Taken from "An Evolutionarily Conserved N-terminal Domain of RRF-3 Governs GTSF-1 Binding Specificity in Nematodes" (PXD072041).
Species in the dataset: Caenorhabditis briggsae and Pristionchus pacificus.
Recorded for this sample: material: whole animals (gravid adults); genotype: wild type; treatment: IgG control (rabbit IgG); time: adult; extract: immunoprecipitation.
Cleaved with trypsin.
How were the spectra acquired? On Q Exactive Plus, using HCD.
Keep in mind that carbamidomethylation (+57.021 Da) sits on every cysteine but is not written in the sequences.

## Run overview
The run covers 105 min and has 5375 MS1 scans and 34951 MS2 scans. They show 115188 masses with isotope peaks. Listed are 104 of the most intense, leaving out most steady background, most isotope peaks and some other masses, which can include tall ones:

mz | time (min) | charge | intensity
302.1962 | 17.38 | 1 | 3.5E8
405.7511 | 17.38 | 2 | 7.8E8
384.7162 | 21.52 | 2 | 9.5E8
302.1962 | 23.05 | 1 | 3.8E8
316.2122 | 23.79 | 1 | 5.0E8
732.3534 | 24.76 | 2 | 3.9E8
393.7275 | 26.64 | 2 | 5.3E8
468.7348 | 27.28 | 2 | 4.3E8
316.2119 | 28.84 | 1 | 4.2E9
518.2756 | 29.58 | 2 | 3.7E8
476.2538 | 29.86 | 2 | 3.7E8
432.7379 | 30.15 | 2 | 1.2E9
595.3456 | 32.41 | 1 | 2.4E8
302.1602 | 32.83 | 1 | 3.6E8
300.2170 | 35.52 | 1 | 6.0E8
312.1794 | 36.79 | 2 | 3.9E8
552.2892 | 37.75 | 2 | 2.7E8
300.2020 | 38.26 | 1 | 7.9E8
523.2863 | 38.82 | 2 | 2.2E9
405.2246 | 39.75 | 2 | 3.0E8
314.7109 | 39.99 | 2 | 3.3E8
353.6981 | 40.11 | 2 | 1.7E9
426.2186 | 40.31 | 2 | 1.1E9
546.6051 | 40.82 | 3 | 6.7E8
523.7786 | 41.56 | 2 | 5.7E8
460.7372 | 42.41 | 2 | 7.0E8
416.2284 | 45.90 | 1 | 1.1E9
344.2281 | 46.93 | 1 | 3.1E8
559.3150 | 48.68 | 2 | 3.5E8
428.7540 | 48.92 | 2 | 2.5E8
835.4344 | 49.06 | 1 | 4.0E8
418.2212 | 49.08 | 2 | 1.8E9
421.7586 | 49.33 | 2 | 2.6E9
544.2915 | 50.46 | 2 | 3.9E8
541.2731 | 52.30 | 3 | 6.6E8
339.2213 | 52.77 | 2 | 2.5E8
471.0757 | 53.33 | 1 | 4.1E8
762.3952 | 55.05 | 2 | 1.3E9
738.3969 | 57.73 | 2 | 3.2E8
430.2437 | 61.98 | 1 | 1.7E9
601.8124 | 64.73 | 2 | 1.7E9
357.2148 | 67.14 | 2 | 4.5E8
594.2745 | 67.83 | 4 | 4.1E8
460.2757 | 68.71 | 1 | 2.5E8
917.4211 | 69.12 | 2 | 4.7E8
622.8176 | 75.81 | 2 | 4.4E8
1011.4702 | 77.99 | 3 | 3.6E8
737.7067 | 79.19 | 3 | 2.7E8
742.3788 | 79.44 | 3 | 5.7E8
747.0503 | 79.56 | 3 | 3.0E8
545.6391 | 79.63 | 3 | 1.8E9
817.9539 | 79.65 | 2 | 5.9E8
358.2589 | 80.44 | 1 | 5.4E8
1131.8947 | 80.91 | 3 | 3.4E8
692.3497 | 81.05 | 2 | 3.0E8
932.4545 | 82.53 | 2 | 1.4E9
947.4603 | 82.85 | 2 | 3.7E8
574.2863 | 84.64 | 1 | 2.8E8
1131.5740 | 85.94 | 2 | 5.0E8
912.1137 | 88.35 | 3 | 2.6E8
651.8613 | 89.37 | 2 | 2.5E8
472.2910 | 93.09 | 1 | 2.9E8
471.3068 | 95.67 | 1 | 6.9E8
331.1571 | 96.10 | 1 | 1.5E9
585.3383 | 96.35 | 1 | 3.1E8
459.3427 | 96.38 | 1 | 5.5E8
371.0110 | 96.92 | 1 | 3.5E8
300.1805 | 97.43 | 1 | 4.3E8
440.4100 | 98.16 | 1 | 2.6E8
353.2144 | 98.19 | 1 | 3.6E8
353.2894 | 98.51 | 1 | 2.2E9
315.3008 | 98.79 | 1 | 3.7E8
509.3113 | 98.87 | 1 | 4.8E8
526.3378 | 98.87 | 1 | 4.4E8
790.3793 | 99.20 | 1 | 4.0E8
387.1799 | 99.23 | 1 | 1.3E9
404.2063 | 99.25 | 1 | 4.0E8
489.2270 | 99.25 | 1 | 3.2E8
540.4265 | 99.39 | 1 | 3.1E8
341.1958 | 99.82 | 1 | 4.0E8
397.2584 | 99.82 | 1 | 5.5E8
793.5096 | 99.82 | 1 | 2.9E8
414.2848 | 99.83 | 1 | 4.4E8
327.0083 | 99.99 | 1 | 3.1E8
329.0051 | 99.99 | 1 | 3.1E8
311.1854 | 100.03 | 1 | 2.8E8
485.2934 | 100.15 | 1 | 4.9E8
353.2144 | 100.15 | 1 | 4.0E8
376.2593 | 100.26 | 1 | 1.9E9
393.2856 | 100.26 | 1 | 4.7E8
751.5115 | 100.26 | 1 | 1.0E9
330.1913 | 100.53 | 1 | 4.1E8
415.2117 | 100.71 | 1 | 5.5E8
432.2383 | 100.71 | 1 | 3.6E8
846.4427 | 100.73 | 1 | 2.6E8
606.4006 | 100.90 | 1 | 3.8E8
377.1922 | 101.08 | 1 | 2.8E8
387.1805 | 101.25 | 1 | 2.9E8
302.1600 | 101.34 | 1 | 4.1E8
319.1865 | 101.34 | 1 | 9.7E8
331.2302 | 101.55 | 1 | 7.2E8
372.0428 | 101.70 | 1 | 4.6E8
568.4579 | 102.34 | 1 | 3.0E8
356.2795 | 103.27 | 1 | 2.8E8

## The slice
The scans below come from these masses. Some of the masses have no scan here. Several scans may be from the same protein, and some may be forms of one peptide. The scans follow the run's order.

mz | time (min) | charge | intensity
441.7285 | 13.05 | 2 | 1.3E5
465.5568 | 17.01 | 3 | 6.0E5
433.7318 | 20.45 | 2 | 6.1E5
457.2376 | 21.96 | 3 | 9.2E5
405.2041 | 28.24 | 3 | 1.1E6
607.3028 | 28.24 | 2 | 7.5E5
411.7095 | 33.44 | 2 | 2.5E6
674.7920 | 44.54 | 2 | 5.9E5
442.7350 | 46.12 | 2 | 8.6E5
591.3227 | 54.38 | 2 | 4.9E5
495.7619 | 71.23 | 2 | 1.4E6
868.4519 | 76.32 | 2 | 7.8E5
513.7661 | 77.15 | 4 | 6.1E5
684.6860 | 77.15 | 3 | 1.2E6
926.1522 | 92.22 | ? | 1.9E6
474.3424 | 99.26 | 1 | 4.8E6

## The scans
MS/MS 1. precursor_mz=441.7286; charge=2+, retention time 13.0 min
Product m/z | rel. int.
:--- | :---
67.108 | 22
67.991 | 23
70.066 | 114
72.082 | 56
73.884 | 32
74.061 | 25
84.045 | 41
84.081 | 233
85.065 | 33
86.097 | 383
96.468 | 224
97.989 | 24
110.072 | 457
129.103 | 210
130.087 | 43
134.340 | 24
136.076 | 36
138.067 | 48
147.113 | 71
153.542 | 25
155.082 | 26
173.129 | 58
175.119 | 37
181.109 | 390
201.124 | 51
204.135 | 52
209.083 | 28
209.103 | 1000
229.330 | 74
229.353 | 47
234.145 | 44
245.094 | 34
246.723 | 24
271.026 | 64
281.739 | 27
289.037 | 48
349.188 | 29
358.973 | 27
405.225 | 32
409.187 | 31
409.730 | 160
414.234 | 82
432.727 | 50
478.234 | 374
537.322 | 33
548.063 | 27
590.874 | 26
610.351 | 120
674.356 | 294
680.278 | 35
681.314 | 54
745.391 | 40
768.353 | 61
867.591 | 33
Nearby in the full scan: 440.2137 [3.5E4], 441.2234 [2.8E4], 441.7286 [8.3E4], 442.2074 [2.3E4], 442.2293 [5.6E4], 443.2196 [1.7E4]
Ions assigned:
70.066: Imm-P
72.082: Imm-V
84.081: Imm-K-NH3
110.072: Imm-H
129.103: y1-H2O
130.087: y1-NH3
147.113: y1
181.109: a2
209.103: b2
234.145: y2
245.094: int PM[Oxidation]
405.225: b4
409.730: prec-CH4SO^2+
414.234: y4-CH4SO
432.727: prec-H2O^2+
478.234: y4
674.356: y6
745.391: y7
Rank 1: HAPVPM[Oxidation]SK
ID confidence: confident
From: Eukaryotic translation initiation factor 3 subunit B (WBGene00112199, A0A2A6B5R1, Pristionchus pacificus)

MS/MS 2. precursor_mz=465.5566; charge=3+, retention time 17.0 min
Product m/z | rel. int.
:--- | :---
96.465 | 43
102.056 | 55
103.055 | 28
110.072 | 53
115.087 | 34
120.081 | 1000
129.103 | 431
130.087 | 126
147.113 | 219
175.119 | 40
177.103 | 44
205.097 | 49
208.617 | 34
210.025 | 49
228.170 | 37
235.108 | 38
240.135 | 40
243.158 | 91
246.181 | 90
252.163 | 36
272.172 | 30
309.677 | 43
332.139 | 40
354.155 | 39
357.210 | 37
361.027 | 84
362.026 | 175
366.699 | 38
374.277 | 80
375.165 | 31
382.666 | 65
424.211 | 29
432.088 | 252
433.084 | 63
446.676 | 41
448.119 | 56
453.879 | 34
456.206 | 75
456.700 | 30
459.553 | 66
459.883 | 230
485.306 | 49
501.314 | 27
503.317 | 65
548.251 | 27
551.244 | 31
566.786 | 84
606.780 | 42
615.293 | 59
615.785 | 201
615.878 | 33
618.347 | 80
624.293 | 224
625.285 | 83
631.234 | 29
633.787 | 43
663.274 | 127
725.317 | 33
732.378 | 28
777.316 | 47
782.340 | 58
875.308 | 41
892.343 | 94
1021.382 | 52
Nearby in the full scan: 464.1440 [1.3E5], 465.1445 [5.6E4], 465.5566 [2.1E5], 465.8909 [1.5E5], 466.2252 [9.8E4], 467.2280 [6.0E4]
Ions assigned:
102.056: Imm-E
120.081: Imm-F
129.103: y1-H2O
130.087: y1-NH3
147.113: y1
228.170: y2-H2O
235.108: a2
243.158: y4-H2O^2+
246.181: y2
252.163: y4^2+
309.677: y5^2+
332.139: b5^2+
366.699: y6^2+
374.277: y3
424.211: y7^2+
446.676: b7^2+
459.553: prec-H2O^3+
459.883: prec-NH3^3+
485.306: y4-H2O
503.317: y4
548.251: b4
566.786: y9^2+
615.293: y10-H2O^2+
618.347: y5
624.293: y10^2+
663.274: b5
777.316: b6
892.343: b7
1021.382: b8
Rank 1: FDREDNDEKVK
ID confidence: confident
From: Eukaryotic translation initiation factor 3 subunit B (WBGene00112199, A0A2A6B5R1, Pristionchus pacificus)

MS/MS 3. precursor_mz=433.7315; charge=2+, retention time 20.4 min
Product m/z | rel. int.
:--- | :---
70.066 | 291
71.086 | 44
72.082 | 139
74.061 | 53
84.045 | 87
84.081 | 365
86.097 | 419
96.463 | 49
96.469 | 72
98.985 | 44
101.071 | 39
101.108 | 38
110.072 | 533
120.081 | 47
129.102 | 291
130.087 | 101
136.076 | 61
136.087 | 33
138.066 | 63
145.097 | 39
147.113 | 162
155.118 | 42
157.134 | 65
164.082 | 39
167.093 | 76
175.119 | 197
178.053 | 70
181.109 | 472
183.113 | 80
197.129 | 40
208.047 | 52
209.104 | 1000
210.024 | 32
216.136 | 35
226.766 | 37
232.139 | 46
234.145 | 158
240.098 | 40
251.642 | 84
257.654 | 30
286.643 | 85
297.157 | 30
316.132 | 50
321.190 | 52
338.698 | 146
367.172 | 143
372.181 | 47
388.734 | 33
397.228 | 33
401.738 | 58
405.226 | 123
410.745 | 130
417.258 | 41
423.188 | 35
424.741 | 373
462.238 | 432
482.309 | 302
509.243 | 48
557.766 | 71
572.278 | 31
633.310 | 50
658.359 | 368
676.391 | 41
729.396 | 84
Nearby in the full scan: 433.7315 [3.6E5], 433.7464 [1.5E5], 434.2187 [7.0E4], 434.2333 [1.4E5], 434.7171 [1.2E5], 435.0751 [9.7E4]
Against scan 1, the neutral mass is about 15.99 Da lighter. Recurring here: that scan's b2, b4, y1 and y2. Moved by the same mass: that scan's y4 to 462.238, y6 to 658.359, y7 to 729.396.
Ions assigned:
70.066: Imm-P
72.082: Imm-V
84.081: Imm-K-NH3
101.108: Imm-K
110.072: Imm-H
129.102: y1-H2O
130.087: y1-NH3
147.113: y1
181.109: a2
197.129: int PV
209.104: b2
216.136: y2-H2O
234.145: y2
251.642: b5^2+
316.132: int PMS
405.226: b4
462.238: y4
658.359: y6
729.396: y7
Rank 1: HAPVPMSK
ID confidence: confident
From: Eukaryotic translation initiation factor 3 subunit B (WBGene00112199, A0A2A6B5R1, Pristionchus pacificus)

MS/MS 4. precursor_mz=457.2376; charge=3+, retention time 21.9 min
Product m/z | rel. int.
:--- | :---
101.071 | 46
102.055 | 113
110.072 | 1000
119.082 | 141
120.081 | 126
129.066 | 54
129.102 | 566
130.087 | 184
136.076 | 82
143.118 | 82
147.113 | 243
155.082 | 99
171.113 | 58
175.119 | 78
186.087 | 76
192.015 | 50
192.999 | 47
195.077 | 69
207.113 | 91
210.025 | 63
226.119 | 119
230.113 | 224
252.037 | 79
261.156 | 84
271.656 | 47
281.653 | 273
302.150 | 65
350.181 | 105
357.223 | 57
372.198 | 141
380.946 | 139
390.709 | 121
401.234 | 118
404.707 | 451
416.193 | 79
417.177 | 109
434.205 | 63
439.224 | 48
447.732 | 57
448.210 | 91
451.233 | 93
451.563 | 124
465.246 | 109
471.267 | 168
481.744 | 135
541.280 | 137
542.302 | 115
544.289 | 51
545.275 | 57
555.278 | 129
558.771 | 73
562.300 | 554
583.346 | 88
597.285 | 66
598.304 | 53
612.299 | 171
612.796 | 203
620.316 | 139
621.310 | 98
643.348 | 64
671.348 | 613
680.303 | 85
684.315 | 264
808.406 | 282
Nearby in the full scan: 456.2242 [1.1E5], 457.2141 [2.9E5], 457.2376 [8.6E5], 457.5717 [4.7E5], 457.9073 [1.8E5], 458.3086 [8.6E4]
Ions assigned:
102.055: Imm-E
110.072: Imm-H
120.081: Imm-F
129.102: y1-H2O
130.087: y1-NH3
143.118: int VA-CO
147.113: y1
155.082: int PG
171.113: int VA
261.156: y2
271.656: b5^2+
281.653: y5^2+
302.150: int PGF
350.181: y6^2+
372.198: b3
404.707: b7^2+
416.193: int PGFN
451.233: prec-H2O^3+
451.563: prec-NH3^3+
465.246: y4
471.267: b4
481.744: b9^2+
542.302: b5
545.275: y5-NH3
555.278: b10^2+
562.300: y5
612.299: b11^2+
612.796: b11^2+ isotope
671.348: b6
808.406: b7
Rank 1: RTNVAEHPGFNK
ID confidence: confident
From: Eukaryotic translation initiation factor 3 subunit B (WBGene00112199, A0A2A6B5R1, Pristionchus pacificus)

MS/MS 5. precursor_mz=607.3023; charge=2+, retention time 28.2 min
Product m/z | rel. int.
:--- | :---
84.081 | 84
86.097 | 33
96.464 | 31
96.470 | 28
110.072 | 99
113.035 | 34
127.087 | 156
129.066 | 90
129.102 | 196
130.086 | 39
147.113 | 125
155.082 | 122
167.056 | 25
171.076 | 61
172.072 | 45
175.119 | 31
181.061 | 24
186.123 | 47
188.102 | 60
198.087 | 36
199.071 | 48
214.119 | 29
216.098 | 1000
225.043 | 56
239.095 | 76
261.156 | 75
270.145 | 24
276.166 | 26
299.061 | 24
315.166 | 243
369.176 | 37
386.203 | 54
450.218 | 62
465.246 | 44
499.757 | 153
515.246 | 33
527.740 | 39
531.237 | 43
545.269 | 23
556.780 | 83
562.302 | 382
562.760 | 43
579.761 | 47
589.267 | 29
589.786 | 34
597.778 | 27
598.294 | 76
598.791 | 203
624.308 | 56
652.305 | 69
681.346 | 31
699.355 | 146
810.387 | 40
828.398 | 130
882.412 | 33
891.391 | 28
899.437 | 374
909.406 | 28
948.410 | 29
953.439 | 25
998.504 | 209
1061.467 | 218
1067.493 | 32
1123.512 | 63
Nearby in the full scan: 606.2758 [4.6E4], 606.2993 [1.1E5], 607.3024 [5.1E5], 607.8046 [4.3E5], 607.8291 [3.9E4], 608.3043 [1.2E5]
Compared with scan 4, the neutral mass is about 156.10 Da lighter. Recurring here: scan 4's y1, y2, y4 and y5. Shifted by that mass: that scan's b3 to 216.098 (b2 here), b4 to 315.166 (b3 here), b5 to 386.203 (b4 here), b6 to 515.246 (b5 here), b7 to 652.305 (b6 here).
Ions assigned:
84.081: Imm-K-NH3
110.072: Imm-H
127.087: int PG-CO
129.102: y1-H2O
130.086: y1-NH3
147.113: y1
155.082: int PG
186.123: int NV-CO
188.102: a2
198.087: b2-H2O
199.071: b2-NH3
214.119: int NV
216.098: b2
261.156: y2
315.166: b3
369.176: b4-NH3
386.203: b4
450.218: y8^2+
465.246: y4
499.757: y9^2+
515.246: b5
545.269: y5-NH3
556.780: y10^2+
562.302: y5
598.294: prec-H2O^2+
598.791: prec-NH3^2+
624.308: a6
652.305: b6
699.355: y6
810.387: y7-H2O
828.398: y7
882.412: y8-NH3
899.437: y8
953.439: b9
998.504: y9
1067.493: b10
Rank 1: TNVAEHPGFNK
ID confidence: confident
From: Eukaryotic translation initiation factor 3 subunit B (WBGene00112199, A0A2A6B5R1, Pristionchus pacificus)

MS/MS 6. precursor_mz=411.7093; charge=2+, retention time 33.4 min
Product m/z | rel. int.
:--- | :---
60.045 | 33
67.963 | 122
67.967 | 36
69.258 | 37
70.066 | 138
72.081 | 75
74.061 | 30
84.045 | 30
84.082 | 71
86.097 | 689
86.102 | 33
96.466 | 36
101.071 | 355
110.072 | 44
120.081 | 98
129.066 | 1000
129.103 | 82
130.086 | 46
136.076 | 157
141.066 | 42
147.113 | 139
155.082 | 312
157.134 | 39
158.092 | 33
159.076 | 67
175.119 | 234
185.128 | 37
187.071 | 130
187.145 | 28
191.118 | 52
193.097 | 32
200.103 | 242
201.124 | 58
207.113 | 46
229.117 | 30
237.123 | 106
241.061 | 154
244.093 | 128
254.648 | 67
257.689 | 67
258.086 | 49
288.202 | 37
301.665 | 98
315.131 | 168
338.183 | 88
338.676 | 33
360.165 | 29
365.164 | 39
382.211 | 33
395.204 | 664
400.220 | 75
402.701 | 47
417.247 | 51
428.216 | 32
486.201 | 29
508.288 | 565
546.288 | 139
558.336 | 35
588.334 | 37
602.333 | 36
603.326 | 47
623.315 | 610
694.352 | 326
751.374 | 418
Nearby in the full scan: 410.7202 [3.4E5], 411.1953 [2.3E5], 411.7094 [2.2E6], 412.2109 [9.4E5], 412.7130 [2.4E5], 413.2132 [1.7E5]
Ions assigned:
86.097: Imm-L/I
101.071: a2
129.066: b2
136.076: Imm-Y
158.092: y1-NH3
159.076: int AD-CO
175.119: y1
187.071: int AD
200.103: b3
201.124: int DL-CO
229.117: int DL
244.093: int GAD
254.648: y4^2+
315.131: b4
338.183: y2
338.676: y6-H2O^2+
395.204: y3
400.220: a5
402.701: prec-H2O^2+
428.216: b5
508.288: y4
623.315: y5
694.352: y6
751.374: y7
Rank 1: AGADLGYR
ID confidence: confident
From: Eukaryotic translation initiation factor 3 subunit B (WBGene00112199, A0A2A6B5R1, Pristionchus pacificus)

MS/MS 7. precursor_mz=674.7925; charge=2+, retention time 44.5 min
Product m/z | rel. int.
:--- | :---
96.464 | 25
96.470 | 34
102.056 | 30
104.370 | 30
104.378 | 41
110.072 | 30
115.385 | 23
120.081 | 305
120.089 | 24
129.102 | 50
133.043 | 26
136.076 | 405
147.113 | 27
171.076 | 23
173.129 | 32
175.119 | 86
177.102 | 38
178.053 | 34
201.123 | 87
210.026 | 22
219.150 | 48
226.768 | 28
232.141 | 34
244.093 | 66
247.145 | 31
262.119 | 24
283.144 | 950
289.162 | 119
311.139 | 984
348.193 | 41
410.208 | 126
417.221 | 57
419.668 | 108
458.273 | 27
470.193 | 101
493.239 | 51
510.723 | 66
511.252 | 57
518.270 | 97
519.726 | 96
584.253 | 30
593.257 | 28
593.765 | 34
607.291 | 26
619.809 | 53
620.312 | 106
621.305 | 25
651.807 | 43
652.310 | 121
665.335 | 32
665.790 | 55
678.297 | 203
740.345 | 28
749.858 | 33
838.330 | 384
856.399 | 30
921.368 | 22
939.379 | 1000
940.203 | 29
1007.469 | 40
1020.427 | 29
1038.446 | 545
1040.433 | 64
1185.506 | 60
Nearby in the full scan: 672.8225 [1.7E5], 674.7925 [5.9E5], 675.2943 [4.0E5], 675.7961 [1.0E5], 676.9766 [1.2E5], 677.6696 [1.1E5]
Ions assigned:
120.081: Imm-F
133.043: Imm-C(cam)
136.076: Imm-Y
173.129: int VT-CO
175.119: y1
201.123: int VT
219.150: int FV-CO
232.141: y2
247.145: int FV
283.144: a2
289.162: y3
311.139: b2
348.193: int FVT
410.208: b3
417.221: y4
419.668: y7^2+
470.193: y8^2+
510.723: y9-H2O^2+
511.252: b4
518.270: y5
519.726: y9^2+
584.253: y10-H2O^2+
593.257: y10^2+
593.765: y10^2+ isotope
665.790: prec-H2O^2+
678.297: y6
838.330: y7
921.368: y8-H2O
939.379: y8
1020.427: y9-H2O
1038.446: y9
1185.506: y10
Rank 1: YFVTCCTQGGR
ID confidence: confident
From: Eukaryotic translation initiation factor 3 subunit B (WBGene00112199, A0A2A6B5R1, Pristionchus pacificus)

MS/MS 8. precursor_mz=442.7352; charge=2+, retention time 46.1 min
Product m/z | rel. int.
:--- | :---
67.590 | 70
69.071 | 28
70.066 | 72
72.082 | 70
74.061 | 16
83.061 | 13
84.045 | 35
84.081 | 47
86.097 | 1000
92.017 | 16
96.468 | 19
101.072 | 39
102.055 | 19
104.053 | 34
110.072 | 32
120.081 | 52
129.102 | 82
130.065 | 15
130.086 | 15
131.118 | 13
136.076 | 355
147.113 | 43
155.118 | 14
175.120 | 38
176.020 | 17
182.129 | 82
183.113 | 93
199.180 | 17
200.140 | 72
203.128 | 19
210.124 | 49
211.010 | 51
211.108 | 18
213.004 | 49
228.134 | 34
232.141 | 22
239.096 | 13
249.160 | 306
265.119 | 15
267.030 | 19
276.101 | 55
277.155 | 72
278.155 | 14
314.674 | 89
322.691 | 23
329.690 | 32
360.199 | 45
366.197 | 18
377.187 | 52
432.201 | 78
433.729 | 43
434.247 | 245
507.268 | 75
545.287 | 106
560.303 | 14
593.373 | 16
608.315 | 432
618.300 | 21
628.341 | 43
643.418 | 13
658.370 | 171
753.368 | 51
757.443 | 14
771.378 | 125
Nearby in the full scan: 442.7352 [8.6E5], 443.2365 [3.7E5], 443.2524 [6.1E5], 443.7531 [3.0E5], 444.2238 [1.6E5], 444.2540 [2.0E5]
Ions assigned:
74.061: Imm-T
84.045: Imm-Q-NH3
86.097: Imm-L/I
101.072: Imm-Q
120.081: Imm-F
136.076: Imm-Y
175.120: y1
232.141: y2
249.160: a2
265.119: int YT
277.155: b2
360.199: y3
377.187: y6-H2O^2+
433.729: prec-H2O^2+
507.268: y4
608.315: y5
753.368: y6-H2O
771.378: y6
Rank 1: IYTFQGR
ID confidence: probable
From: Eukaryotic translation initiation factor 3 subunit B (WBGene00112199, A0A2A6B5R1, Pristionchus pacificus)

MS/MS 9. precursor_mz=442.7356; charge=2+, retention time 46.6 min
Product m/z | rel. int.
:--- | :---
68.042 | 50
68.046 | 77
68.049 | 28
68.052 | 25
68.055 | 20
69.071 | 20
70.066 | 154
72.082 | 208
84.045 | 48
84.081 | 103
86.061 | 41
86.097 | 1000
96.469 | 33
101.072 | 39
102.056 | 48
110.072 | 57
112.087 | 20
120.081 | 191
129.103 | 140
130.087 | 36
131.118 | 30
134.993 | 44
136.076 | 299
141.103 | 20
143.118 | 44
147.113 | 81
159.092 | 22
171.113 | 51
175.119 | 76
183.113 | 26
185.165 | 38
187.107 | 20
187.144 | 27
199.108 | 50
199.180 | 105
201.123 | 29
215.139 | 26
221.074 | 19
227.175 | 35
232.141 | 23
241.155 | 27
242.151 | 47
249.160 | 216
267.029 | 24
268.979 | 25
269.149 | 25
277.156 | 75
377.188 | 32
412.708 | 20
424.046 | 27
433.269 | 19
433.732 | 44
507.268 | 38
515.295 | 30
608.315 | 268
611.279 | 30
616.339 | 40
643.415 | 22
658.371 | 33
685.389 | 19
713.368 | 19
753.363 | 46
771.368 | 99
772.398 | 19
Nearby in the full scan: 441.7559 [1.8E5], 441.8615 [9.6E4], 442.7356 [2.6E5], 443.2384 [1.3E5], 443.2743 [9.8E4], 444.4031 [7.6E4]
Same precursor as scan 8 and at about the same time. Shared peaks include that scan's b2, y1, y2, y4 and y5.
Ions assigned:
84.045: Imm-Q-NH3
86.097: Imm-L/I
101.072: Imm-Q
112.087: Imm-R-NH3
120.081: Imm-F
136.076: Imm-Y
175.119: y1
232.141: y2
249.160: a2
277.156: b2
377.188: y6-H2O^2+
433.732: prec-H2O^2+
507.268: y4
608.315: y5
753.363: y6-H2O
Rank 1: IYTFQGR
ID confidence: possible
From: Eukaryotic translation initiation factor 3 subunit B (WBGene00112199, A0A2A6B5R1, Pristionchus pacificus), if the peptide is right

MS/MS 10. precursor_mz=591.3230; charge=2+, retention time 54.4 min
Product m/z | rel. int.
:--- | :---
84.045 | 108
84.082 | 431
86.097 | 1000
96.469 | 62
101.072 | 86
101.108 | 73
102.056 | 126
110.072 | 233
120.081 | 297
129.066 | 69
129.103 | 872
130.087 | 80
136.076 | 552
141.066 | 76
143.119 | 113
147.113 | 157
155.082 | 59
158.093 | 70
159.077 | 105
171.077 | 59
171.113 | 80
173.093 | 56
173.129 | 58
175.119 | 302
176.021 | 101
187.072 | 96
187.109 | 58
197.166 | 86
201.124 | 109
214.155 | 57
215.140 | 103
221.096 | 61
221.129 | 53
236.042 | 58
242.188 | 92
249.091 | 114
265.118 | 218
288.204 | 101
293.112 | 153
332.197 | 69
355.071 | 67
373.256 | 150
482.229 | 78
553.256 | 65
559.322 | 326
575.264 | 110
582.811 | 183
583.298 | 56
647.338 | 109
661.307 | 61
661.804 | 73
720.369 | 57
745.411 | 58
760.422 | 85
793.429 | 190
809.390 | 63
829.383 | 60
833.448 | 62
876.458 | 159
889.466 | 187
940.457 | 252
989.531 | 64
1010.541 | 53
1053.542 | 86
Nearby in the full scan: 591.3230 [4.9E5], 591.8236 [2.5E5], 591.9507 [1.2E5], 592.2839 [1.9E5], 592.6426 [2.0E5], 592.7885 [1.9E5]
Ions assigned:
84.082: Imm-K-NH3
86.097: Imm-L/I
101.108: a1
120.081: Imm-F
158.093: y1-NH3
175.119: y1
242.188: b2
373.256: y3
559.322: prec-CH4SO^2+
582.811: prec-NH3^2+
793.429: y7
809.390: b7
876.458: y8-CH4SO
940.457: y8
1053.542: y9
Rank 1: KIM[Oxidation]SAFDVVR
ID confidence: likely
From: Eukaryotic translation initiation factor 3 subunit B (WBGene00112199, A0A2A6B5R1, Pristionchus pacificus), if the peptide is right

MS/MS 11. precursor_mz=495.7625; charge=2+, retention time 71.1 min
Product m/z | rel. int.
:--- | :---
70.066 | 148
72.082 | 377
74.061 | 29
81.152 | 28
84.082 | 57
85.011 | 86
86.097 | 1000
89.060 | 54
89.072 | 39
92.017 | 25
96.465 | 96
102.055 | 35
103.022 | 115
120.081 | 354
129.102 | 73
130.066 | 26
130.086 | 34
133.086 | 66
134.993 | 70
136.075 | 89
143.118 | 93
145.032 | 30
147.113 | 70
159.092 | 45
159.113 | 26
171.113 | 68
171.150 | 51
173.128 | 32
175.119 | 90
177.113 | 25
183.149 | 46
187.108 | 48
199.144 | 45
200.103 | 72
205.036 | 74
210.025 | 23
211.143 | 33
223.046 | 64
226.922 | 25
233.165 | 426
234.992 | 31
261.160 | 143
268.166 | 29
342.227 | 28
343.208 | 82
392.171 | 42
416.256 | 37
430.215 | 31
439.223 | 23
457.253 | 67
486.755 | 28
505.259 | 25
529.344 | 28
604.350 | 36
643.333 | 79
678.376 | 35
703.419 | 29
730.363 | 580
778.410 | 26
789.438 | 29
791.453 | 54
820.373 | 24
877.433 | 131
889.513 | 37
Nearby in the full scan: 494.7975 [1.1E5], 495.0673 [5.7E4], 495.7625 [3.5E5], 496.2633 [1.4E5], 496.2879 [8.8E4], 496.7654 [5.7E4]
Ions assigned:
70.066: Imm-P
86.097: Imm-L/I
120.081: Imm-F
159.092: Imm-W
175.119: y1
233.165: a2
261.160: b2
343.208: y3
430.215: y7-H2O^2+
439.223: y7^2+
457.253: y4
486.755: prec-H2O^2+
643.333: y5
730.363: y6
877.433: y7
Rank 1: IFSWNPAR
ID confidence: probable
From: Eukaryotic translation initiation factor 3 subunit B (WBGene00112199, A0A2A6B5R1, Pristionchus pacificus)

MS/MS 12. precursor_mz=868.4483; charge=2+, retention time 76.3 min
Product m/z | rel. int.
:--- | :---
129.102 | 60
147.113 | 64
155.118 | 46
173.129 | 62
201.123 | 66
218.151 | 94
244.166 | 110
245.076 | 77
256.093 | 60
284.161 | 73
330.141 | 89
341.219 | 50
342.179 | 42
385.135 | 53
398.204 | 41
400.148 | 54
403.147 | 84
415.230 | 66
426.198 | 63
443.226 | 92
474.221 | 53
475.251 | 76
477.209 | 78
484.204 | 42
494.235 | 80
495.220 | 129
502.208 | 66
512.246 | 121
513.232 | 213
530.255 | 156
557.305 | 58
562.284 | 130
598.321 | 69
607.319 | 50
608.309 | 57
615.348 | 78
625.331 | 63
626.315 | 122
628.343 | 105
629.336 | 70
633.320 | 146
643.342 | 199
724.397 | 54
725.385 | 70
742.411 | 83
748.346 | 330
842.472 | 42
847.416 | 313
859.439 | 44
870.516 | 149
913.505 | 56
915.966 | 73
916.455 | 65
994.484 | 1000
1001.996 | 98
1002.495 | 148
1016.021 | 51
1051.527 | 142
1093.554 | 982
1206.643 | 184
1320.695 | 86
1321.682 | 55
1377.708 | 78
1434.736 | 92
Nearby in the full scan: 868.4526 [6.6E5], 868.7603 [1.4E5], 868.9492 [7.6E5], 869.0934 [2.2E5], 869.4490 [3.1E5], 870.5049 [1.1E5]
Ions assigned:
129.102: y1-H2O
147.113: y1
173.129: a2
201.123: b2
218.151: y2
284.161: b3-H2O
330.141: int TGGN
342.179: int GGNI
398.204: b5-H2O
475.251: y5
512.246: b6-H2O
513.232: b6-NH3
530.255: b6
562.284: y6
615.348: a7
625.331: b7-H2O
626.315: b7-NH3
633.320: y7
643.342: b7
724.397: b8-H2O
725.385: b8-NH3
742.411: b8
748.346: y8
847.416: y9
859.439: prec-H2O^2+
994.484: y10
1093.554: y11
1206.643: y12
1320.695: y13
1377.708: y14
1434.736: y15
Rank 1: LSTGGNIVFVDASGAEAK
ID confidence: confident
From: Eukaryotic translation initiation factor 3 subunit B (WBGene00112199, A0A2A6B5R1, Pristionchus pacificus)

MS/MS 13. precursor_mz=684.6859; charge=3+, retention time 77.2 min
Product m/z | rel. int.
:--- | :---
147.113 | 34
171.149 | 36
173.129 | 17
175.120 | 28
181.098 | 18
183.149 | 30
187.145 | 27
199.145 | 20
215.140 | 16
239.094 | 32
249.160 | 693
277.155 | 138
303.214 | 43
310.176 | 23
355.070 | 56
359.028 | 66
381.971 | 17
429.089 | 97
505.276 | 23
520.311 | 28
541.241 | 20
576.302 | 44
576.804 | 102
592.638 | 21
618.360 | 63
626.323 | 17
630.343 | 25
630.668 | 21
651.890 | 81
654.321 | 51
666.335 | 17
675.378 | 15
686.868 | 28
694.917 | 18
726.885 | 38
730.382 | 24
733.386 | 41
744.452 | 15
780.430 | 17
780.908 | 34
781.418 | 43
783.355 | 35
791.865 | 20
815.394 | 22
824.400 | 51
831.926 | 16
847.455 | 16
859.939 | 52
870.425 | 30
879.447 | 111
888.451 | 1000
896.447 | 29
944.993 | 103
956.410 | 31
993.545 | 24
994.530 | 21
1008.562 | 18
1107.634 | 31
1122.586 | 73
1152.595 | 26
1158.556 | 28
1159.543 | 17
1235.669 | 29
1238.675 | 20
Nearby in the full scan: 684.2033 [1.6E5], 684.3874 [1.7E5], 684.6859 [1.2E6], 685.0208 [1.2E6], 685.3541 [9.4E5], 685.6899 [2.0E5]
Ions assigned:
147.113: y1
249.160: a2
277.155: b2
303.214: y2
505.276: y4
592.638: y16^3+
618.360: y5
686.868: y11^2+
730.382: y12^2+
733.386: y6
780.908: y13^2+
859.939: y15^2+
879.447: y16-H2O^2+
888.451: y16^2+
944.993: y17^2+
993.545: y8
1122.586: y9
1235.669: y10
Rank 1: YIGGTTSHIEIFDLSDRK
ID confidence: confident
From: Eukaryotic translation initiation factor 3 subunit B (WBGene00112199, A0A2A6B5R1, Pristionchus pacificus)

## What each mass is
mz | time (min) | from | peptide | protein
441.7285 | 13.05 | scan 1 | HAPVPM[Oxidation]SK | Eukaryotic translation initiation factor 3 subunit B (A0A2A6B5R1)
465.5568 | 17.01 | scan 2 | FDREDNDEKVK | Eukaryotic translation initiation factor 3 subunit B (A0A2A6B5R1)
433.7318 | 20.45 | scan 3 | HAPVPMSK | Eukaryotic translation initiation factor 3 subunit B (A0A2A6B5R1)
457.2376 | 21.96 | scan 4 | RTNVAEHPGFNK | Eukaryotic translation initiation factor 3 subunit B (A0A2A6B5R1)
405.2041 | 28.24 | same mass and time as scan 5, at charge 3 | TNVAEHPGFNK | Eukaryotic translation initiation factor 3 subunit B (A0A2A6B5R1)
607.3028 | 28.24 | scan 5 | TNVAEHPGFNK | Eukaryotic translation initiation factor 3 subunit B (A0A2A6B5R1)
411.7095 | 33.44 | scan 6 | AGADLGYR | Eukaryotic translation initiation factor 3 subunit B (A0A2A6B5R1)
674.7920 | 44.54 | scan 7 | YFVTCCTQGGR | Eukaryotic translation initiation factor 3 subunit B (A0A2A6B5R1)
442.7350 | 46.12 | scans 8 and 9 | IYTFQGR | Eukaryotic translation initiation factor 3 subunit B (A0A2A6B5R1)
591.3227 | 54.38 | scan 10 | KIM[Oxidation]SAFDVVR (uncertain) | Eukaryotic translation initiation factor 3 subunit B (A0A2A6B5R1), if the peptide is right
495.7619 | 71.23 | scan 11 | IFSWNPAR | Eukaryotic translation initiation factor 3 subunit B (A0A2A6B5R1)
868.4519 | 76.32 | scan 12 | LSTGGNIVFVDASGAEAK | Eukaryotic translation initiation factor 3 subunit B (A0A2A6B5R1)
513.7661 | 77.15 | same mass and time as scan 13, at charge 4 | YIGGTTSHIEIFDLSDRK | Eukaryotic translation initiation factor 3 subunit B (A0A2A6B5R1)
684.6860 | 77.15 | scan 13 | YIGGTTSHIEIFDLSDRK | Eukaryotic translation initiation factor 3 subunit B (A0A2A6B5R1)
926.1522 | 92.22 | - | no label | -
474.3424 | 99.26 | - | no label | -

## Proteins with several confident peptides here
- Scans 1, 2, 3, 4, 5, 6, 7, 8, 11, 12 and 13: 10 peptides of Eukaryotic translation initiation factor 3 subunit B (WBGene00112199, A0A2A6B5R1, Pristionchus pacificus). These scans cover residues 357-364, 434-451, 498-505, 530-559, 568-593 and 635-645 of its 974 residues. Scans 9 and 10 may belong here too.